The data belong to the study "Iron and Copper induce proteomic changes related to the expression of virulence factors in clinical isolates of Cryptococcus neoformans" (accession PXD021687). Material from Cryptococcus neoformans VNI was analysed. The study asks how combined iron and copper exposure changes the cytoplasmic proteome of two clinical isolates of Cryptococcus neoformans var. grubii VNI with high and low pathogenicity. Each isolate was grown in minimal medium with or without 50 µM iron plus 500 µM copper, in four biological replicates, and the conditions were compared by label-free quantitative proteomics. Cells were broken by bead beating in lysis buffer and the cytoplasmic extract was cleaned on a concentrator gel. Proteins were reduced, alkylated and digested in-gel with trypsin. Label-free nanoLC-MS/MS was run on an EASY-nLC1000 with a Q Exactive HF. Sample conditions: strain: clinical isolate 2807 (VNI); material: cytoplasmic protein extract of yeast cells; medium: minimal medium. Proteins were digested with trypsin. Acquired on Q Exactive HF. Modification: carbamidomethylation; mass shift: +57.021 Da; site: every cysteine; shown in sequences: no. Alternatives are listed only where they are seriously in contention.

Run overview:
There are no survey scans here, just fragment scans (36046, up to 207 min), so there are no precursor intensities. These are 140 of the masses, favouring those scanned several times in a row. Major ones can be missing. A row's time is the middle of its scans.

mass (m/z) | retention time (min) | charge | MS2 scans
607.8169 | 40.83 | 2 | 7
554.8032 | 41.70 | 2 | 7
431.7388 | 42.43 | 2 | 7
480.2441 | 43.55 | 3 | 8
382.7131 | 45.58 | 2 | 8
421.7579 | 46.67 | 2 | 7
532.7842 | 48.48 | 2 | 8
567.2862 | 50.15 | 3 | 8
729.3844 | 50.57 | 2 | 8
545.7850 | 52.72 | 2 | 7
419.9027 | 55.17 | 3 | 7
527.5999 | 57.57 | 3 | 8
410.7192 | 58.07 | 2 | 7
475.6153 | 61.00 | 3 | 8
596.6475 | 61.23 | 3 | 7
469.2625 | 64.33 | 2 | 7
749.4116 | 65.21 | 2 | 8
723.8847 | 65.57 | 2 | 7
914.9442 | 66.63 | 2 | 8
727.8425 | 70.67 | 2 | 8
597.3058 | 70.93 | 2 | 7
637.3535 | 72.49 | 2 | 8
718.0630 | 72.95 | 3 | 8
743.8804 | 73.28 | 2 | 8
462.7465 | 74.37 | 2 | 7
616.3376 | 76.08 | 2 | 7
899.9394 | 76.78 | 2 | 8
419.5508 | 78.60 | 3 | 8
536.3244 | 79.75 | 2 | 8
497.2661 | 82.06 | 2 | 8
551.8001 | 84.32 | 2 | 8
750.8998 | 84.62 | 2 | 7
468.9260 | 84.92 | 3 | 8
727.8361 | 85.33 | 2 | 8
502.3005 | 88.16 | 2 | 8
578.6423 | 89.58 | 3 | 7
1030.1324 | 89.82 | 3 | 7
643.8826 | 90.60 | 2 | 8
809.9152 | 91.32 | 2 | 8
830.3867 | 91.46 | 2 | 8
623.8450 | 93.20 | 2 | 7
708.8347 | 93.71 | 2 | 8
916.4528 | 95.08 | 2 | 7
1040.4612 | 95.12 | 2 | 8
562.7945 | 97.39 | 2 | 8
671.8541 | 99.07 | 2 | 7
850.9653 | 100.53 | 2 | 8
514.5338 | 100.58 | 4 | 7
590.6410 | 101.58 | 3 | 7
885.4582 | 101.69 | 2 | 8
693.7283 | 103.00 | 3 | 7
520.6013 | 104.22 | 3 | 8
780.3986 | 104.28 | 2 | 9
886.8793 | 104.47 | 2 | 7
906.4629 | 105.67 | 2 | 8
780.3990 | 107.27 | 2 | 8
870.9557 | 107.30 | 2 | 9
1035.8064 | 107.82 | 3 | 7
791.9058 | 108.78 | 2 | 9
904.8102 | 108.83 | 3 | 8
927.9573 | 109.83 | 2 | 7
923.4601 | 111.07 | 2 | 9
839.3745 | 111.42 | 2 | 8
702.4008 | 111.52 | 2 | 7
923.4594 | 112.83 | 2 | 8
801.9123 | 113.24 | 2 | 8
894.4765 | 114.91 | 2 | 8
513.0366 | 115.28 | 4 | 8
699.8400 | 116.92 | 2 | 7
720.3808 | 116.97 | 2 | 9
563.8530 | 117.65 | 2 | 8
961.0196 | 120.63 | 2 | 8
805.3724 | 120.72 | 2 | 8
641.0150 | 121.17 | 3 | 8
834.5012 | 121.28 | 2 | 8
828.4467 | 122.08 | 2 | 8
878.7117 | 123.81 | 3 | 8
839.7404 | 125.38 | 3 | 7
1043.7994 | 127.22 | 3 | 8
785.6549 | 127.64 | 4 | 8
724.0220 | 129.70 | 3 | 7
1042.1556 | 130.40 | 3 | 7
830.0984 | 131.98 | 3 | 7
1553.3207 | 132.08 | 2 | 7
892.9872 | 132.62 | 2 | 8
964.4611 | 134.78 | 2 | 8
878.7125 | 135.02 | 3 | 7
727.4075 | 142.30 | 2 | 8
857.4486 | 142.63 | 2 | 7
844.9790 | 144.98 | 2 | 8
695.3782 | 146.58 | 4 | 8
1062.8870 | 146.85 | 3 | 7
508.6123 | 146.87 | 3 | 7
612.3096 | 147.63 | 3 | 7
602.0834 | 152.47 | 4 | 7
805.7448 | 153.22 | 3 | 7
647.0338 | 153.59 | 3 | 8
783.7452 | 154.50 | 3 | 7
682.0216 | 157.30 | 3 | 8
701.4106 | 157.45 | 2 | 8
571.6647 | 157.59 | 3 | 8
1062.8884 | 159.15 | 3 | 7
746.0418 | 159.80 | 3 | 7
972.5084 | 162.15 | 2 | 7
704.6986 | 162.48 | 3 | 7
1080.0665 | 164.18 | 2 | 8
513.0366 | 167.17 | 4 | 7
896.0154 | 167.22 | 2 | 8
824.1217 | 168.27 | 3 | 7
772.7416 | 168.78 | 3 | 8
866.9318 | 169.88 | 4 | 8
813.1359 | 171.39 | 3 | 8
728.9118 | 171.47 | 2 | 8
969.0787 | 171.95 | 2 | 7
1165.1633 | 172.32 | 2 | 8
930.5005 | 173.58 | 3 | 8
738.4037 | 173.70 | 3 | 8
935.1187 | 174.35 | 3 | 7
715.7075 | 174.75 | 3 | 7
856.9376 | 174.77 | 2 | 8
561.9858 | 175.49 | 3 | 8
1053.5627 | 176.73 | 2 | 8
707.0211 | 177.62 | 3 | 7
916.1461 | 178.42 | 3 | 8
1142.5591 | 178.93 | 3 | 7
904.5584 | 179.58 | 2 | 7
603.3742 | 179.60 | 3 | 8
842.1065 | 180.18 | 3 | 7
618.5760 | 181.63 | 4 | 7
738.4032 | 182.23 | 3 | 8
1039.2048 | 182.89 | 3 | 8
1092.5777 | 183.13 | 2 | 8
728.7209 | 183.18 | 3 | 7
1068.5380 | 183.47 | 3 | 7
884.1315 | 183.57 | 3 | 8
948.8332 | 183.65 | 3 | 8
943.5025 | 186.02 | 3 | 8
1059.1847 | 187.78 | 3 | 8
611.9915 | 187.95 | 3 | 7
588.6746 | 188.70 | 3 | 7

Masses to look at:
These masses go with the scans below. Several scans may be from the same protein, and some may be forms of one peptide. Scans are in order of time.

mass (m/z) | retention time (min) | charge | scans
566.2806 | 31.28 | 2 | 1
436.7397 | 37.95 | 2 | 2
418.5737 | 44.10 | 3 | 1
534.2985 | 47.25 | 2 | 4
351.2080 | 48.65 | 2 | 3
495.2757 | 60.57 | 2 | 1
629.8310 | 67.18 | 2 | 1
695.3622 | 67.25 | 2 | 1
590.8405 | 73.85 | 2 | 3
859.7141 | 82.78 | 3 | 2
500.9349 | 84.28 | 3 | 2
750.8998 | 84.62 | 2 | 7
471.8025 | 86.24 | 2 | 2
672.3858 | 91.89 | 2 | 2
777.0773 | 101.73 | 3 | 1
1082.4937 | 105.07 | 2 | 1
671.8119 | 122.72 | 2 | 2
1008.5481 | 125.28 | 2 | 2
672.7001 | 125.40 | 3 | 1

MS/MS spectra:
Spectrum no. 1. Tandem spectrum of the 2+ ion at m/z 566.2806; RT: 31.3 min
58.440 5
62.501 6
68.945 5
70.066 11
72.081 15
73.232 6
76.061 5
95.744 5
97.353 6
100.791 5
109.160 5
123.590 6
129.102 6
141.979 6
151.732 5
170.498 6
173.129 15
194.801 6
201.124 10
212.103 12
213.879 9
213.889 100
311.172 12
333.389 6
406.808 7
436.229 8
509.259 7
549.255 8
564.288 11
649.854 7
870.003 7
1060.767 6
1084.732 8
Peptide: NPVEQQNFR 99%
Source protein: Cytoplasmic protein (CNAG_07741, J9VR39)
Assignments: 70.07 (immonium P); 72.08 (immonium V); 212.10 (b2); 311.17 (b3); 436.23 (y3); 509.26 (y8^2+); 564.29 (y4)

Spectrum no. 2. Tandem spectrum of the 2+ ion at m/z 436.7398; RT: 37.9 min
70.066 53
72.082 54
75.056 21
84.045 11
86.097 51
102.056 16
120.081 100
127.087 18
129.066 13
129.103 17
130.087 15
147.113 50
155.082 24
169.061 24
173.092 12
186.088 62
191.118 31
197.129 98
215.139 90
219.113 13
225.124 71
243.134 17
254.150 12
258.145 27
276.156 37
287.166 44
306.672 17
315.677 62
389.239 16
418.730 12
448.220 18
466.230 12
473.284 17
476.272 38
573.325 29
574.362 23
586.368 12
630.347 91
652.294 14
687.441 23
Peptide: ELGPSIEK 99%
Source protein: malate dehydrogenase (CNAG_03266, J9VPV1)
Assignments: 70.07 (immonium P); 84.05 (immonium E-H2O); 86.10 (immonium L/I); 102.06 (a1); 127.09 (int(GP-CO)); 129.10 (y1-H2O); 130.09 (y1-NH3); 147.11 (y1); 155.08 (int(GP)); 215.14 (a2); 225.12 (b2-H2O); 243.13 (b2); 258.15 (y2-H2O); 276.16 (y2); 287.17 (y5^2+); 306.67 (y6-H2O^2+); 315.68 (y6^2+); 389.24 (y3); 466.23 (b5-H2O); 476.27 (y4); 573.33 (y5); 630.35 (y6)

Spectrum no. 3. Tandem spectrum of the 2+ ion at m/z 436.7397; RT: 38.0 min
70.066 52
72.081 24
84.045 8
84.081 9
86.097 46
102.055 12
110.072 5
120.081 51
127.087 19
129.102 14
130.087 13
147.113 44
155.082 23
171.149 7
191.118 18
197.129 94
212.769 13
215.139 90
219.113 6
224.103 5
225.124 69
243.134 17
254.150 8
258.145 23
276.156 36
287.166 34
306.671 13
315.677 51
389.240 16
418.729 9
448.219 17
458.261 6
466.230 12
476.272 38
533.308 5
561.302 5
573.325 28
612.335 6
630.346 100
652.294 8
The same precursor as scan 2 and at about the same time. The peaks in common include scan 2's y1, y2, y3, y4, y5, y5^2+, y6 and y6^2+.
Peptide: ELGPSIEK 99%
Source protein: malate dehydrogenase (CNAG_03266, J9VPV1)
Assignments: 70.07 (immonium P); 84.05 (immonium E-H2O); 84.08 (immonium K-NH3); 86.10 (immonium L/I); 102.06 (a1); 127.09 (int(GP-CO)); 129.10 (y1-H2O); 130.09 (y1-NH3); 147.11 (y1); 155.08 (int(GP)); 215.14 (a2); 225.12 (b2-H2O); 243.13 (b2); 258.15 (y2-H2O); 276.16 (y2); 287.17 (y5^2+); 306.67 (y6-H2O^2+); 315.68 (y6^2+); 389.24 (y3); 458.26 (y4-H2O); 466.23 (b5-H2O); 476.27 (y4); 573.33 (y5); 612.34 (y6-H2O); 630.35 (y6)

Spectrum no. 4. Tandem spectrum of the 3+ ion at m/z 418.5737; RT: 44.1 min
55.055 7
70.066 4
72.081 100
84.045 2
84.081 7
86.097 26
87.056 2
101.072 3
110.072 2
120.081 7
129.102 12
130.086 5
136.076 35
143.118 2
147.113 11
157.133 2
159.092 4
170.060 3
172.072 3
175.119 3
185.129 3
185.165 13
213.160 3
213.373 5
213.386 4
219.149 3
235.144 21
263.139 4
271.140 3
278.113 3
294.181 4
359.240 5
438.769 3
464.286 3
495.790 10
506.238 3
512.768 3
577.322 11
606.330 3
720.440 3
Peptide: VLQGHIAVSMAK 90%
Source protein: Cytoplasmic protein (CNAG_07741, J9VR39)
Assignments: 72.08 (immonium V); 84.05 (immonium Q-NH3); 84.08 (immonium K-NH3); 86.10 (immonium L/I); 101.07 (immonium Q); 110.07 (immonium H); 129.10 (y1-H2O); 130.09 (y1-NH3); 147.11 (y1); 157.13 (int(IA-CO)); 185.13 (int(IA)); 185.17 (a2); 213.16 (b2); 512.77 (y10-NH3^2+); 606.33 (y6)

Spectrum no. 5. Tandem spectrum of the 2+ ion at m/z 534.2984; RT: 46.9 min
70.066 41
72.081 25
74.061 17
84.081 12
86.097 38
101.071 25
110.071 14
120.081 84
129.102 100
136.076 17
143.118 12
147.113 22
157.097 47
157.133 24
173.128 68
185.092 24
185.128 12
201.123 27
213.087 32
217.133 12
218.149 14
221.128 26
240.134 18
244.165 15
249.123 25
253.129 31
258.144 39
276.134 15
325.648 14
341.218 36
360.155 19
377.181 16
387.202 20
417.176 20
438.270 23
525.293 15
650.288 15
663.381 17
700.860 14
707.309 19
Peptide: GVTFQPPPPK 99%
Source protein: malate dehydrogenase (CNAG_03266, J9VPV1)
Assignments: 70.07 (immonium P); 72.08 (immonium V); 74.06 (immonium T); 84.08 (immonium K-NH3); 101.07 (immonium Q); 120.08 (immonium F); 129.10 (a2); 147.11 (y1); 157.10 (b2); 173.13 (int(VT-CO)); 201.12 (int(VT)); 221.13 (int(TF-CO)); 240.13 (b3-H2O); 244.17 (y2); 249.12 (int(TF)); 258.14 (b3); 276.13 (int(FQ)); 341.22 (y3); 377.18 (int(TFQ)); 387.20 (b4-H2O); 438.27 (y4); 525.29 (parent-H2O^2+); 663.38 (y6)

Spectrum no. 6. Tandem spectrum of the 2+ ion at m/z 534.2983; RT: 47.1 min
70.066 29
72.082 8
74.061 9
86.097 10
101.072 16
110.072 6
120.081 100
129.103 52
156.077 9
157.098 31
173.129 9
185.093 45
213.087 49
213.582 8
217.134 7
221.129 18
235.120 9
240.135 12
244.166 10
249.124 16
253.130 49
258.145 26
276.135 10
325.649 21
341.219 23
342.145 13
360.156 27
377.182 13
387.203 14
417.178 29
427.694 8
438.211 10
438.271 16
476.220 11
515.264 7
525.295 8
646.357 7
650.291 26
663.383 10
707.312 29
Same precursor as scan 5 and at about the same time. The peaks in common include scan 5's b2, b3, y2, y3, y4 and y6.
Peptide: GVTFQPPPPK 99%
Source protein: malate dehydrogenase (CNAG_03266, J9VPV1)
Assignments: 70.07 (immonium P); 72.08 (immonium V); 74.06 (immonium T); 101.07 (immonium Q); 120.08 (immonium F); 129.10 (a2); 157.10 (b2); 221.13 (int(TF-CO)); 240.14 (b3-H2O); 244.17 (y2); 249.12 (int(TF)); 258.15 (b3); 276.14 (int(FQ)); 341.22 (y3); 377.18 (int(TFQ)); 387.20 (b4-H2O); 438.27 (y4); 515.26 (b5-H2O); 525.30 (parent-H2O^2+); 646.36 (y6-NH3); 663.38 (y6)

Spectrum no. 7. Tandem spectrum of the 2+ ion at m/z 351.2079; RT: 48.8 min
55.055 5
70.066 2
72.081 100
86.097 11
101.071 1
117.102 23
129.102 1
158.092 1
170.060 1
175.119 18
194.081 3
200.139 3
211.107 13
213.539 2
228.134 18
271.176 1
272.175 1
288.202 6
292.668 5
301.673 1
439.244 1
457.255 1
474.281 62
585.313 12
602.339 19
Peptide: unknown

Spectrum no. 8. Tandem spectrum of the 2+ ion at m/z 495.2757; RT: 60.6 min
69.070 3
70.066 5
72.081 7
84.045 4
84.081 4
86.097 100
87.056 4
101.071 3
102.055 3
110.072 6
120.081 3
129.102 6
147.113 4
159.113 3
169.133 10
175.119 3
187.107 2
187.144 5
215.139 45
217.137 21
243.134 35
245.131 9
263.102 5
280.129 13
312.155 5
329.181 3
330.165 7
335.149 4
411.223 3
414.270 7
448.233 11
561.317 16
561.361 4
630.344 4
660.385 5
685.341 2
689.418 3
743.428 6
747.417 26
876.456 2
Peptide: IESVLLCR 99%
Source protein: Cytoplasmic protein (CNAG_07741, J9VR39)
Assignments: 72.08 (immonium V); 84.05 (immonium E-H2O); 86.10 (immonium L/I); 102.06 (immonium E); 159.11 (int(SV-CO)); 175.12 (y1); 187.11 (int(SV)); 215.14 (a2); 243.13 (b2); 312.16 (b3-H2O); 330.17 (b3); 335.15 (y2); 411.22 (b4-H2O); 448.23 (y3); 561.32 (y4); 660.39 (y5); 747.42 (y6); 876.46 (y7)

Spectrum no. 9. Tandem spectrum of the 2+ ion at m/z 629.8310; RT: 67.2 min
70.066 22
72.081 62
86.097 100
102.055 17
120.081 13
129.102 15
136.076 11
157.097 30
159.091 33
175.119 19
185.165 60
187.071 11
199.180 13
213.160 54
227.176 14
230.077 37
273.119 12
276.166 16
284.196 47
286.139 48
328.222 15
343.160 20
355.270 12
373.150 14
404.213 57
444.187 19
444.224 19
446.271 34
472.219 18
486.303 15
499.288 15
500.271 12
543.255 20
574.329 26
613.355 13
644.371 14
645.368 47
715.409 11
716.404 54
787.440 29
Peptide: VGEWAAAQGLTR 99%
Source protein: Cytoplasmic protein (CNAG_07741, J9VR39)
Assignments: 72.08 (immonium V); 86.10 (immonium L/I); 102.06 (immonium E); 129.10 (a2); 157.10 (b2); 159.09 (immonium W); 175.12 (y1); 187.07 (int(GE)); 276.17 (y2); 286.14 (b3); 373.15 (int(GEW)); 444.19 (int(GEWA)); 444.22 (a4); 446.27 (y4); 472.22 (b4); 543.26 (b5); 574.33 (y5); 645.37 (y6); 716.40 (y7); 787.44 (y8)
Probable second peptide in the scan: VLAVCASAPTLR, charge 2, m/z 629.35; its peaks: 213.16 (b2); 284.20 (b3); 486.30 (y4); 644.37 (y6); 715.41 (y7)

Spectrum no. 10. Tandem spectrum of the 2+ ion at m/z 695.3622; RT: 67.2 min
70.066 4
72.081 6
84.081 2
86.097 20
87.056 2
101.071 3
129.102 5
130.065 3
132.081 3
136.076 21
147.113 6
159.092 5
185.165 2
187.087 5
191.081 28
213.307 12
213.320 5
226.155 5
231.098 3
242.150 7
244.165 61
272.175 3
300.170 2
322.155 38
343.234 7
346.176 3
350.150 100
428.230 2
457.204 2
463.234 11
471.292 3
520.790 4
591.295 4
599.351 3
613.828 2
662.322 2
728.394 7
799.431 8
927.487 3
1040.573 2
Peptide: YWIQAEQQVPK 99%
Source protein: Cytoplasmic protein (CNAG_07741, J9VR39)
Assignments: 70.07 (immonium P); 72.08 (immonium V); 84.08 (immonium K-NH3); 86.10 (immonium L/I); 101.07 (immonium Q); 129.10 (y1-H2O); 136.08 (immonium Y); 147.11 (y1); 159.09 (immonium W); 226.16 (y2-H2O); 242.15 (int(IQ)); 244.17 (y2); 272.18 (int(WI-CO)); 300.17 (int(WI)); 322.16 (a2); 343.23 (y3); 350.15 (b2); 428.23 (int(WIQ)); 457.20 (int(QAEQ)); 463.23 (b3); 471.29 (y4); 520.79 (y9^2+); 591.30 (b4); 599.35 (y5); 613.83 (y10^2+); 728.39 (y6); 799.43 (y7); 927.49 (y8); 1040.57 (y9)

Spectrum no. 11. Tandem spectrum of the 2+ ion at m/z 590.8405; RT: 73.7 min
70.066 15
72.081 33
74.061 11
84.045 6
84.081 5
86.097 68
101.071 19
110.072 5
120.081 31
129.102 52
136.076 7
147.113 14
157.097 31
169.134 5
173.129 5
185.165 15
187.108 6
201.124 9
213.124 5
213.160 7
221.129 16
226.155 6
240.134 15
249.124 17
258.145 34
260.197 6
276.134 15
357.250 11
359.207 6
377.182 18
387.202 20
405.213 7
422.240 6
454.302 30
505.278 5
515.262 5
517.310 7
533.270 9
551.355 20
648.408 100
Compared with scan 5, this peptide measures about 113.08 Da heavier. Recurring here: that scan's b2 and b3. Shifted by that mass: that scan's y1 to 260.20 (y2 here), y2 to 357.25 (y3 here), y3 to 454.30 (y4 here), y4 to 551.36 (y5 here).
Peptide: GVTFQPPPPKL 99%
Source protein: malate dehydrogenase (CNAG_03266, J9VPV1)
Assignments: 70.07 (immonium P); 72.08 (immonium V); 74.06 (immonium T); 84.05 (immonium Q-NH3); 84.08 (immonium K-NH3); 86.10 (immonium L/I); 101.07 (immonium Q); 120.08 (immonium F); 129.10 (a2); 157.10 (b2); 173.13 (int(VT-CO)); 201.12 (int(VT)); 221.13 (int(TF-CO)); 226.16 (int(PK)); 240.13 (b3-H2O); 249.12 (int(TF)); 258.15 (b3); 260.20 (y2); 276.13 (int(FQ)); 357.25 (y3); 377.18 (int(TFQ)); 387.20 (b4-H2O); 405.21 (b4); 454.30 (y4); 505.28 (a5); 515.26 (b5-H2O); 517.31 (int(PPPPK)); 533.27 (b5); 551.36 (y5); 648.41 (y6)

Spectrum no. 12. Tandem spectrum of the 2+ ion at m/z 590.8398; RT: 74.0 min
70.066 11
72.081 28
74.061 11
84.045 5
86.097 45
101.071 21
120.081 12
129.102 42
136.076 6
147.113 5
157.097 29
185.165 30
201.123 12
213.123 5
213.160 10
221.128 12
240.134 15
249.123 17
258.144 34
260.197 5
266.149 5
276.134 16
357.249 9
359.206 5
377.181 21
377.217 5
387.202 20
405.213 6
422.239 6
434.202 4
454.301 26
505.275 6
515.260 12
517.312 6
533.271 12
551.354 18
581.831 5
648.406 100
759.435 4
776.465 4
The same precursor as scan 11 and at about the same time. The peaks in common include scan 11's b3, b4, b5, y2, y3, y4, y5 and y6.
Peptide: GVTFQPPPPKL 99%
Source protein: malate dehydrogenase (CNAG_03266, J9VPV1)
Assignments: 70.07 (immonium P); 72.08 (immonium V); 74.06 (immonium T); 84.05 (immonium Q-NH3); 86.10 (immonium L/I); 101.07 (immonium Q); 120.08 (immonium F); 129.10 (a2); 157.10 (b2); 201.12 (int(VT)); 221.13 (int(TF-CO)); 240.13 (b3-H2O); 249.12 (int(TF)); 258.14 (b3); 260.20 (y2); 276.13 (int(FQ)); 357.25 (y3); 377.18 (int(TFQ)); 377.22 (a4); 387.20 (b4-H2O); 405.21 (b4); 454.30 (y4); 505.28 (a5); 515.26 (b5-H2O); 517.31 (int(PPPPK)); 533.27 (b5); 551.35 (y5); 581.83 (parent-H2O^2+); 648.41 (y6); 759.44 (y7-NH3); 776.47 (y7)

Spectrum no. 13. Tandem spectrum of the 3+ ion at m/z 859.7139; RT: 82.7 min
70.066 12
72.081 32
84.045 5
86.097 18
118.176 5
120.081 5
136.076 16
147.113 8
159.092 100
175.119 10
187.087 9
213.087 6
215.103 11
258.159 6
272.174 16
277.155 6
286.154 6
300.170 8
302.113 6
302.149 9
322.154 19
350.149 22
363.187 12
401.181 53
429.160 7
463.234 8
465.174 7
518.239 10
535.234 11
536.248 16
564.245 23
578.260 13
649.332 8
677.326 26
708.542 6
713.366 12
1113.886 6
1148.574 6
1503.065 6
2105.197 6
Peptide: VDWYIVPSEDEHQSEEVGDSEK 90%
Source protein: Cytoplasmic protein (CNAG_07741, J9VR39)
Assignments: 70.07 (immonium P); 72.08 (immonium V); 84.05 (immonium E-H2O); 86.10 (immonium L/I); 136.08 (immonium Y); 147.11 (y1); 159.09 (immonium W); 215.10 (b2); 277.16 (int(YI)); 302.11 (int(DW)); 322.15 (int(WY-CO)); 350.15 (int(WY)); 363.19 (y3); 401.18 (b3); 429.16 (int(PSED)); 463.23 (int(WYI)); 465.17 (int(DWY)); 535.23 (y5); 536.25 (a4); 564.25 (b4); 578.26 (int(DWYI)); 649.33 (a5); 677.33 (b5)

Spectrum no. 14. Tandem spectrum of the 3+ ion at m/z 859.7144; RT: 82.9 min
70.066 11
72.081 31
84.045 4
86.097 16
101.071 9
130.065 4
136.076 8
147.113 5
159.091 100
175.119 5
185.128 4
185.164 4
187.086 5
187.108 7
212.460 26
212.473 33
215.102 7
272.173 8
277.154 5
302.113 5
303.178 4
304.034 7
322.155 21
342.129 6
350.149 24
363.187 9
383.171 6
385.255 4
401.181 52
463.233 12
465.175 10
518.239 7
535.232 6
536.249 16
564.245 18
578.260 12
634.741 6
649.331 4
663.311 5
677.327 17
Same precursor as scan 13 and at about the same time. Shared peaks include that scan's b2, b3, b4, b5, y1, y3 and y5.
Peptide: VDWYIVPSEDEHQSEEVGDSEK 90%
Source protein: Cytoplasmic protein (CNAG_07741, J9VR39)
Assignments: 70.07 (immonium P); 72.08 (immonium V); 84.05 (immonium E-H2O); 86.10 (immonium L/I); 101.07 (immonium Q); 136.08 (immonium Y); 147.11 (y1); 159.09 (immonium W); 187.11 (a2); 215.10 (b2); 277.15 (int(YI)); 302.11 (int(DW)); 322.16 (int(WY-CO)); 350.15 (int(WY)); 363.19 (y3); 383.17 (b3-H2O); 401.18 (b3); 463.23 (int(WYI)); 465.18 (int(DWY)); 535.23 (y5); 536.25 (a4); 564.25 (b4); 578.26 (int(DWYI)); 649.33 (a5); 677.33 (b5)

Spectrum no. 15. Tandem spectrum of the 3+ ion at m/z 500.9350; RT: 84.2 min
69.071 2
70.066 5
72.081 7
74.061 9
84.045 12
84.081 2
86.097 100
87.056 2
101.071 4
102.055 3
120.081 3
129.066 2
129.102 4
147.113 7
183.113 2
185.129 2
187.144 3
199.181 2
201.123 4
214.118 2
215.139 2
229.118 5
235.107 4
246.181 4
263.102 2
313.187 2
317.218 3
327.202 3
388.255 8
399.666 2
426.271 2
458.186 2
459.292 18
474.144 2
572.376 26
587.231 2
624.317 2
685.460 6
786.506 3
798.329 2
Peptide: IDDNEQTLLAAAVK 99%
Source protein: malate dehydrogenase (CNAG_03266, J9VPV1)
Assignments: 72.08 (immonium V); 74.06 (y1^2+); 84.05 (immonium E-H2O); 84.08 (immonium K-NH3); 86.10 (immonium L/I); 87.06 (immonium N); 101.07 (immonium Q); 102.06 (immonium E); 129.10 (y1-H2O); 147.11 (y1); 185.13 (int(LA)); 187.14 (int(TL-CO)); 201.12 (a2); 214.12 (int(AAA)); 215.14 (int(TL)); 229.12 (b2); 246.18 (y2); 313.19 (int(AAAV)); 317.22 (y3); 327.20 (int(LAAA)); 388.26 (y4); 458.19 (b4); 459.29 (y5); 474.14 (int(DDNE)); 572.38 (y6); 587.23 (b5); 685.46 (y7); 786.51 (y8); 798.33 (b7-H2O)

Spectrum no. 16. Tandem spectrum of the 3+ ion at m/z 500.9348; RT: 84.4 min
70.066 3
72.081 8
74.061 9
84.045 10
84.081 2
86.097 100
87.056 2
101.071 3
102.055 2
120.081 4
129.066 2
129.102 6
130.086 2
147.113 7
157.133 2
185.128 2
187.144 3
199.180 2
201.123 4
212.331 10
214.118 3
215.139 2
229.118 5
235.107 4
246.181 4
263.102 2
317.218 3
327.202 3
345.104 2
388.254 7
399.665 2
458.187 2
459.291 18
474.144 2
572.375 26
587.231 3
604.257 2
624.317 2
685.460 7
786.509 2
Same precursor as scan 15 and at about the same time. Recurring here: scan 15's y1^2+, y2, y3, y4, y5, y6, y7 and y8.
Peptide: IDDNEQTLLAAAVK 99%
Source protein: malate dehydrogenase (CNAG_03266, J9VPV1)
Assignments: 72.08 (immonium V); 74.06 (y1^2+); 84.05 (immonium E-H2O); 84.08 (immonium K-NH3); 86.10 (immonium L/I); 87.06 (immonium N); 101.07 (immonium Q); 102.06 (immonium E); 129.10 (y1-H2O); 130.09 (y1-NH3); 147.11 (y1); 157.13 (int(LA-CO)); 185.13 (int(LA)); 187.14 (int(TL-CO)); 201.12 (a2); 214.12 (int(AAA)); 215.14 (int(TL)); 229.12 (b2); 246.18 (y2); 317.22 (y3); 327.20 (int(LAAA)); 345.10 (int(DDN)); 388.25 (y4); 458.19 (b4); 459.29 (y5); 474.14 (int(DDNE)); 572.38 (y6); 587.23 (b5); 685.46 (y7); 786.51 (y8)

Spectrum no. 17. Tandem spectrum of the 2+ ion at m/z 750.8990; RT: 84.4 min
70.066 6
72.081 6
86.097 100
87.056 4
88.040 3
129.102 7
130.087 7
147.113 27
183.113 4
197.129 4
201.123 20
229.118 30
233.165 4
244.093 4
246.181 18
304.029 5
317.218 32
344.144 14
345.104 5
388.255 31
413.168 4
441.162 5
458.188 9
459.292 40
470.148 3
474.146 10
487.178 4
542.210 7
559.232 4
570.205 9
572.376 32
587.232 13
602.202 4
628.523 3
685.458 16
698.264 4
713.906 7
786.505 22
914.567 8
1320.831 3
The same neutral mass as scan 15, in a different charge state and at about the same time. Shared peaks include scan 15's y1, y2, y3, y4, y5, y6, y7 and y8.
Peptide: IDDNEQTLLAAAVK 99%
Source protein: malate dehydrogenase (CNAG_03266, J9VPV1)
Assignments: 72.08 (immonium V); 86.10 (immonium L/I); 87.06 (immonium N); 88.04 (immonium D); 129.10 (y1-H2O); 130.09 (y1-NH3); 147.11 (y1); 201.12 (a2); 229.12 (b2); 244.09 (int(NE)); 246.18 (y2); 317.22 (y3); 344.14 (b3); 345.10 (int(DDN)); 388.26 (y4); 441.16 (b4-NH3); 458.19 (b4); 459.29 (y5); 474.15 (int(DDNE)); 487.18 (int(DNEQ)); 559.23 (a5); 570.21 (b5-NH3); 572.38 (y6); 587.23 (b5); 685.46 (y7); 698.26 (b6-NH3); 786.51 (y8); 914.57 (y9)

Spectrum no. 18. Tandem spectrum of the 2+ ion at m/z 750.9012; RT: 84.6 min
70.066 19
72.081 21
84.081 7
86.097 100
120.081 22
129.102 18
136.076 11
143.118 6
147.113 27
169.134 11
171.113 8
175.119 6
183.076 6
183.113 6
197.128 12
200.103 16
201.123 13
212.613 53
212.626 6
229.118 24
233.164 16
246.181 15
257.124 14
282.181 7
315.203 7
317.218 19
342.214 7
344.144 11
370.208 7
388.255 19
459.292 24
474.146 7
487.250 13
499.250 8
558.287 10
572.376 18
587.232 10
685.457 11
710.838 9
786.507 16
Same precursor as scan 17 and at about the same time. Recurring here: that scan's y1, y2, y3, y4, y5, y6, y7 and y8.
Peptide: IDDNEQTLLAAAVK 99%
Source protein: malate dehydrogenase (CNAG_03266, J9VPV1)
Assignments: 72.08 (immonium V); 84.08 (immonium K-NH3); 86.10 (immonium L/I); 129.10 (y1-H2O); 143.12 (int(AV-CO)); 147.11 (y1); 171.11 (int(AV)); 201.12 (a2); 229.12 (b2); 246.18 (y2); 317.22 (y3); 344.14 (b3); 388.26 (y4); 459.29 (y5); 474.15 (int(DDNE)); 572.38 (y6); 587.23 (b5); 685.46 (y7); 786.51 (y8)

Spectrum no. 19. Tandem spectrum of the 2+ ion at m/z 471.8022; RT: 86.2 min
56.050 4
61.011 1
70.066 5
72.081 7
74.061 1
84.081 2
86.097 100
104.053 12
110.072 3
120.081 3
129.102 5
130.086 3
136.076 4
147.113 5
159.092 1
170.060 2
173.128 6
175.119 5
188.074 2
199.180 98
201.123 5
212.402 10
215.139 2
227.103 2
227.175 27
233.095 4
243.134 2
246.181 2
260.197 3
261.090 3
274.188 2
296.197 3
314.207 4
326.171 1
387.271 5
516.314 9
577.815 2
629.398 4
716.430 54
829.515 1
Peptide: LISLELVR 99%
Source protein: Cytoplasmic protein (CNAG_07741, J9VR39)
Assignments: 72.08 (immonium V); 86.10 (immonium L/I); 173.13 (int(IS-CO)); 175.12 (y1); 199.18 (a2); 201.12 (int(IS)); 215.14 (int(LE-CO)); 227.18 (b2); 243.13 (int(LE)); 274.19 (y2); 296.20 (b3-H2O); 314.21 (b3); 387.27 (y3); 516.31 (y4); 629.40 (y5); 716.43 (y6); 829.52 (y7)

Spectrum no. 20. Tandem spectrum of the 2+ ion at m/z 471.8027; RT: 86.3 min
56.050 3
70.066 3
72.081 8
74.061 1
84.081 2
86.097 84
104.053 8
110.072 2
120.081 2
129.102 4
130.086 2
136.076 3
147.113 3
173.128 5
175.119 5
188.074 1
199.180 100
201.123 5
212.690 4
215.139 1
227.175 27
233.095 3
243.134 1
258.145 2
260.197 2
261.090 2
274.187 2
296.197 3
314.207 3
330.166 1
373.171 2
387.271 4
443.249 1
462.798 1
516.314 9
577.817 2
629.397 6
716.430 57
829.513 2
Same precursor as scan 19 and at about the same time. Shared peaks include that scan's b3, y1, y2, y3, y4, y5, y6 and y7.
Peptide: LISLELVR 99%
Source protein: Cytoplasmic protein (CNAG_07741, J9VR39)
Assignments: 72.08 (immonium V); 86.10 (immonium L/I); 173.13 (int(IS-CO)); 175.12 (y1); 199.18 (a2); 201.12 (int(IS)); 215.14 (int(LE-CO)); 227.18 (b2); 243.13 (int(LE)); 274.19 (y2); 296.20 (b3-H2O); 314.21 (b3); 330.17 (int(SLE)); 387.27 (y3); 443.25 (int(ISLE)); 462.80 (parent-H2O^2+); 516.31 (y4); 629.40 (y5); 716.43 (y6); 829.51 (y7)

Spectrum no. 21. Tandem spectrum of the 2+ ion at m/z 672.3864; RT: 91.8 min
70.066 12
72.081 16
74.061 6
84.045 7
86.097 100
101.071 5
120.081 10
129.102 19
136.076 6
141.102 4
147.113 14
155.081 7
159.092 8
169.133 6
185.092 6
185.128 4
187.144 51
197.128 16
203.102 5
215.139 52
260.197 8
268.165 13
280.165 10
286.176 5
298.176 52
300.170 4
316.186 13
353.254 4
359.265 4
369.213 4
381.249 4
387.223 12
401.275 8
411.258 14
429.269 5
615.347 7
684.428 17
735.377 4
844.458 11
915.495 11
Peptide: ITTIACPIDVLK 99%
Source protein: Cytoplasmic protein (CNAG_07741, J9VR39)
Assignments: 70.07 (immonium P); 72.08 (immonium V); 74.06 (immonium T); 86.10 (immonium L/I); 129.10 (y1-H2O); 147.11 (y1); 185.09 (int(TT-H2O)); 185.13 (int(IA)); 187.14 (a2); 197.13 (b2-H2O); 203.10 (int(TT)); 215.14 (b2); 260.20 (y2); 268.17 (int(TIA-H2O)); 286.18 (int(TIA)); 298.18 (b3-H2O); 316.19 (b3); 359.27 (y3); 387.22 (int(TTIA)); 401.28 (a4); 411.26 (b4-H2O); 429.27 (b4); 684.43 (y6); 844.46 (y7); 915.50 (y8)

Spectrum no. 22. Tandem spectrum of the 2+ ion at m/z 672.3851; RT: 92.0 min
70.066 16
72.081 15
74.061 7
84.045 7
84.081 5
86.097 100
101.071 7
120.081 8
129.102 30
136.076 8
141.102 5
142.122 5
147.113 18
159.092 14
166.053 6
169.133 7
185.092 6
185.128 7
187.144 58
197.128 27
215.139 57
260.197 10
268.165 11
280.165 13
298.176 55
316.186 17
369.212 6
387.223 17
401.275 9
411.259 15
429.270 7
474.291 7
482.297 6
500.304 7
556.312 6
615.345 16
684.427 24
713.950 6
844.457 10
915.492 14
Same precursor as scan 21 and at about the same time. The peaks in common include that scan's b2, b3, b4, y1, y2, y6, y7 and y8.
Peptide: ITTIACPIDVLK 99%
Source protein: Cytoplasmic protein (CNAG_07741, J9VR39)
Assignments: 70.07 (immonium P); 72.08 (immonium V); 74.06 (immonium T); 84.08 (immonium K-NH3); 86.10 (immonium L/I); 129.10 (y1-H2O); 147.11 (y1); 185.13 (int(IA)); 187.14 (a2); 197.13 (b2-H2O); 215.14 (b2); 260.20 (y2); 298.18 (b3-H2O); 316.19 (b3); 387.22 (int(TTIA)); 401.28 (a4); 411.26 (b4-H2O); 429.27 (b4); 474.29 (y4); 482.30 (b5-H2O); 500.30 (b5); 556.31 (y10-H2O^2+); 684.43 (y6); 844.46 (y7); 915.49 (y8)

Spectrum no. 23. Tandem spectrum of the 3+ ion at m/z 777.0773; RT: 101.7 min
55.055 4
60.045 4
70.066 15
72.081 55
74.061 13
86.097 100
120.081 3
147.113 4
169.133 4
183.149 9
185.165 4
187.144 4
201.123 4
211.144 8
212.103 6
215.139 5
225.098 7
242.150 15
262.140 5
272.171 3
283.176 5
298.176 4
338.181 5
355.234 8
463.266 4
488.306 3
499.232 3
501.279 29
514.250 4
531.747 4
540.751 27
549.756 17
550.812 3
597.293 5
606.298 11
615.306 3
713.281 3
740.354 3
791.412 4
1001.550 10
Peptide: SHLSSIDSSTTLVPLSTDLIDK 90%
Source protein: Cytoplasmic protein (CNAG_07741, J9VR39)
Assignments: 60.05 (a1); 70.07 (immonium P); 72.08 (immonium V); 74.06 (y1^2+); 86.10 (immonium L/I); 147.11 (y1); 183.15 (int(PL-CO)); 187.14 (int(TL-CO)); 201.12 (int(LS)); 211.14 (int(PL)); 215.14 (int(TL)); 225.10 (b2); 262.14 (y2); 298.18 (int(PLS)); 338.18 (b3); 488.31 (y4); 499.23 (b10-H2O^2+); 501.28 (y9^2+); 514.25 (int(PLSTD)); 549.76 (b11-H2O^2+); 550.81 (y10^2+); 606.30 (b12-H2O^2+); 615.31 (b12^2+); 740.35 (b7); 791.41 (y7); 1001.55 (y9)

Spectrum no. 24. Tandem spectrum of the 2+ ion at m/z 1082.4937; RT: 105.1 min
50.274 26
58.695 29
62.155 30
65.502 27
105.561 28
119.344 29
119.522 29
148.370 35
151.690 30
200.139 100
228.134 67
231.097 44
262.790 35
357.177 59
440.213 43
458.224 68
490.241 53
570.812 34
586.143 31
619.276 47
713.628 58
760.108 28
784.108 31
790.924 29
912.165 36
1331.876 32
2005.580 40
Peptide: QVETPEDAEASQFLEWER 90%
Source protein: Cytoplasmic protein (CNAG_07741, J9VR39)
Assignments: 200.14 (a2); 228.13 (b2); 357.18 (b3); 440.21 (b4-H2O); 458.22 (b4); 490.24 (y3)

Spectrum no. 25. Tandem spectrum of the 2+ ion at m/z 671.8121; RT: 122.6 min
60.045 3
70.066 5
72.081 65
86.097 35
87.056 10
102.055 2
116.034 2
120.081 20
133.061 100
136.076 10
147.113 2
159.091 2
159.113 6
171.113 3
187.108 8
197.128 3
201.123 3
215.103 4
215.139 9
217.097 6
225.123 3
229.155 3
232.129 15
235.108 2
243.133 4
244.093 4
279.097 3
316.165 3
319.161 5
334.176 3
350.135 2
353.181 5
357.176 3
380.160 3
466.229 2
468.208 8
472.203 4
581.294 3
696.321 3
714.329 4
Peptide: EIGADLDYFSVN 99%
Source protein: malate dehydrogenase (CNAG_03266, J9VPV1)
Assignments: 60.05 (immonium S); 72.08 (immonium V); 86.10 (immonium L/I); 87.06 (immonium N); 102.06 (a1); 116.03 (y1-NH3); 120.08 (immonium F); 133.06 (y1); 136.08 (immonium Y); 159.11 (int(SV-CO)); 171.11 (int(IG)); 187.11 (int(SV)); 215.10 (y2-NH3); 215.14 (a2); 217.10 (int(FS-H2O)); 225.12 (b2-H2O); 232.13 (y2); 235.11 (int(FS)); 243.13 (b2); 244.09 (int(GAD)); 279.10 (int(DY)); 316.17 (int(FSV-H2O)); 319.16 (y3); 334.18 (int(FSV)); 353.18 (b4-H2O); 357.18 (int(IGAD)); 466.23 (y4); 468.21 (b5-H2O); 581.29 (b6-H2O); 696.32 (b7-H2O); 714.33 (b7)

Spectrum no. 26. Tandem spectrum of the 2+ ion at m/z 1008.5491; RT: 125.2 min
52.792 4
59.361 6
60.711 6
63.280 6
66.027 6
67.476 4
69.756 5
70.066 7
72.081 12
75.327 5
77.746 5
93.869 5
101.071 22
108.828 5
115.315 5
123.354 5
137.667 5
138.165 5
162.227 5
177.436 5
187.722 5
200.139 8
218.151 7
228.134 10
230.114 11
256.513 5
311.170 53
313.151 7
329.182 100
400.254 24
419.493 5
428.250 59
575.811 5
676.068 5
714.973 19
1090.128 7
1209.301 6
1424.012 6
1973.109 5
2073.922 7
Peptide: VTQVPIQTSLVDWSLMAK 60%
Source protein: Cytoplasmic protein (CNAG_07741, J9VR39), if the peptide is right
Assignments: 70.07 (immonium P); 72.08 (immonium V); 101.07 (immonium Q); 200.14 (y2-H2O); 218.15 (y2); 228.13 (int(QV)); 230.11 (int(TQ)); 311.17 (b3-H2O); 329.18 (b3); 400.25 (a4); 428.25 (b4)

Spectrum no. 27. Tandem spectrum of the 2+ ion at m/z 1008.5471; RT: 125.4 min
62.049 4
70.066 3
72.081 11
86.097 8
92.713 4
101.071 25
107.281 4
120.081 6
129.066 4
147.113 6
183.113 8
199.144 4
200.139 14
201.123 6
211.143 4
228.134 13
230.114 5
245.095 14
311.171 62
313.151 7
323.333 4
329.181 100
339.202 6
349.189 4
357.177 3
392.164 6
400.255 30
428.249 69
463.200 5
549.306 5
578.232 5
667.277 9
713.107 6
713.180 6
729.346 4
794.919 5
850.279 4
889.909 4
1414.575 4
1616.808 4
Peptide: VTQVPIQTSLVDWSLMAK 90%
Source protein: Cytoplasmic protein (CNAG_07741, J9VR39)
Assignments: 70.07 (immonium P); 72.08 (immonium V); 86.10 (immonium L/I); 101.07 (immonium Q); 147.11 (y1); 183.11 (b2-H2O); 200.14 (y2-H2O); 201.12 (b2); 211.14 (int(PI)); 228.13 (int(QV)); 230.11 (int(TQ)); 311.17 (b3-H2O); 329.18 (b3); 339.20 (int(PIQ)); 349.19 (y3); 400.26 (a4); 428.25 (b4); 549.31 (y5); 794.92 (y14^2+)

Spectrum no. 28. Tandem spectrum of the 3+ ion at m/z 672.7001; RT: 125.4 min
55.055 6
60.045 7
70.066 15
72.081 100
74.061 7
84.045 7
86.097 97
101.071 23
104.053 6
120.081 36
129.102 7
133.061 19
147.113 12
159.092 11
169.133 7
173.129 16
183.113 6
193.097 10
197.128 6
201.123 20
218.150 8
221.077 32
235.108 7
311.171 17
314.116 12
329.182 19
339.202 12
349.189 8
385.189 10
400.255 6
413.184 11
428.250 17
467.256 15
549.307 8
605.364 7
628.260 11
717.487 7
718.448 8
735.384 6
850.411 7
The same neutral mass as scan 27, in a different charge state and at about the same time. The peaks in common include that scan's b2, b3, b4, y1, y3 and y5.
Peptide: VTQVPIQTSLVDWSLMAK 99%
Source protein: Cytoplasmic protein (CNAG_07741, J9VR39)
Assignments: 60.05 (immonium S); 70.07 (immonium P); 72.08 (immonium V); 74.06 (y1^2+); 84.05 (immonium Q-NH3); 86.10 (immonium L/I); 101.07 (immonium Q); 104.05 (immonium M); 129.10 (y1-H2O); 147.11 (y1); 159.09 (immonium W); 169.13 (int(VP-CO)); 173.13 (a2); 183.11 (b2-H2O); 197.13 (int(VP)); 201.12 (b2); 218.15 (y2); 311.17 (b3-H2O); 329.18 (b3); 339.20 (int(PIQ)); 349.19 (y3); 400.26 (a4); 428.25 (b4); 549.31 (y5); 735.38 (y6); 850.41 (y7)

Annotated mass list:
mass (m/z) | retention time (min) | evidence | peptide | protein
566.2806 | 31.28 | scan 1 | NPVEQQNFR | Cytoplasmic protein (J9VR39)
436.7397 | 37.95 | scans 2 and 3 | ELGPSIEK | malate dehydrogenase (J9VPV1)
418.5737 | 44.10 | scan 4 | VLQGHIAVSMAK | Cytoplasmic protein (J9VR39)
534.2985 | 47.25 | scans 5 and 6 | GVTFQPPPPK | malate dehydrogenase (J9VPV1)
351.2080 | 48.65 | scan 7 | unknown | -
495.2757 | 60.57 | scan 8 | IESVLLCR | Cytoplasmic protein (J9VR39)
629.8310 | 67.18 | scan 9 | VGEWAAAQGLTR | Cytoplasmic protein (J9VR39)
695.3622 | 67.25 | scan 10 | YWIQAEQQVPK | Cytoplasmic protein (J9VR39)
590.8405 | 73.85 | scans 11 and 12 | GVTFQPPPPKL | malate dehydrogenase (J9VPV1)
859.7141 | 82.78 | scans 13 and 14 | VDWYIVPSEDEHQSEEVGDSEK | Cytoplasmic protein (J9VR39)
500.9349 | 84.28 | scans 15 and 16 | IDDNEQTLLAAAVK | malate dehydrogenase (J9VPV1)
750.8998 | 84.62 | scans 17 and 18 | IDDNEQTLLAAAVK | malate dehydrogenase (J9VPV1)
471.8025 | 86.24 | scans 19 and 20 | LISLELVR | Cytoplasmic protein (J9VR39)
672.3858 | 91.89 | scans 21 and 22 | ITTIACPIDVLK | Cytoplasmic protein (J9VR39)
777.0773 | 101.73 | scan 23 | SHLSSIDSSTTLVPLSTDLIDK | Cytoplasmic protein (J9VR39)
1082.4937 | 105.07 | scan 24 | QVETPEDAEASQFLEWER | Cytoplasmic protein (J9VR39)
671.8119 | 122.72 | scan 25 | EIGADLDYFSVN | malate dehydrogenase (J9VPV1)
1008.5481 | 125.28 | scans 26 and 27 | VTQVPIQTSLVDWSLMAK | Cytoplasmic protein (J9VR39)
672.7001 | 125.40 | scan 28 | VTQVPIQTSLVDWSLMAK | Cytoplasmic protein (J9VR39)

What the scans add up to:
- Scans 1, 4, 8, 9, 10, 13, 14, 19, 20, 21, 22, 23, 24, 27 and 28: 11 peptides of Cytoplasmic protein (CNAG_07741, J9VR39). These scans cover residues 62-83, 116-126, 170-177, 181-202, 361-372, 376-384, 412-423, 503-514 and 587-630 of its 678 residues. Scan 26 may belong here too.
- Scans 2, 3, 5, 6, 11, 12, 15, 16, 17, 18 and 25: 5 peptides of malate dehydrogenase (CNAG_03266, J9VPV1). These scans cover residues 276-287 and 304-336 of its 336 residues.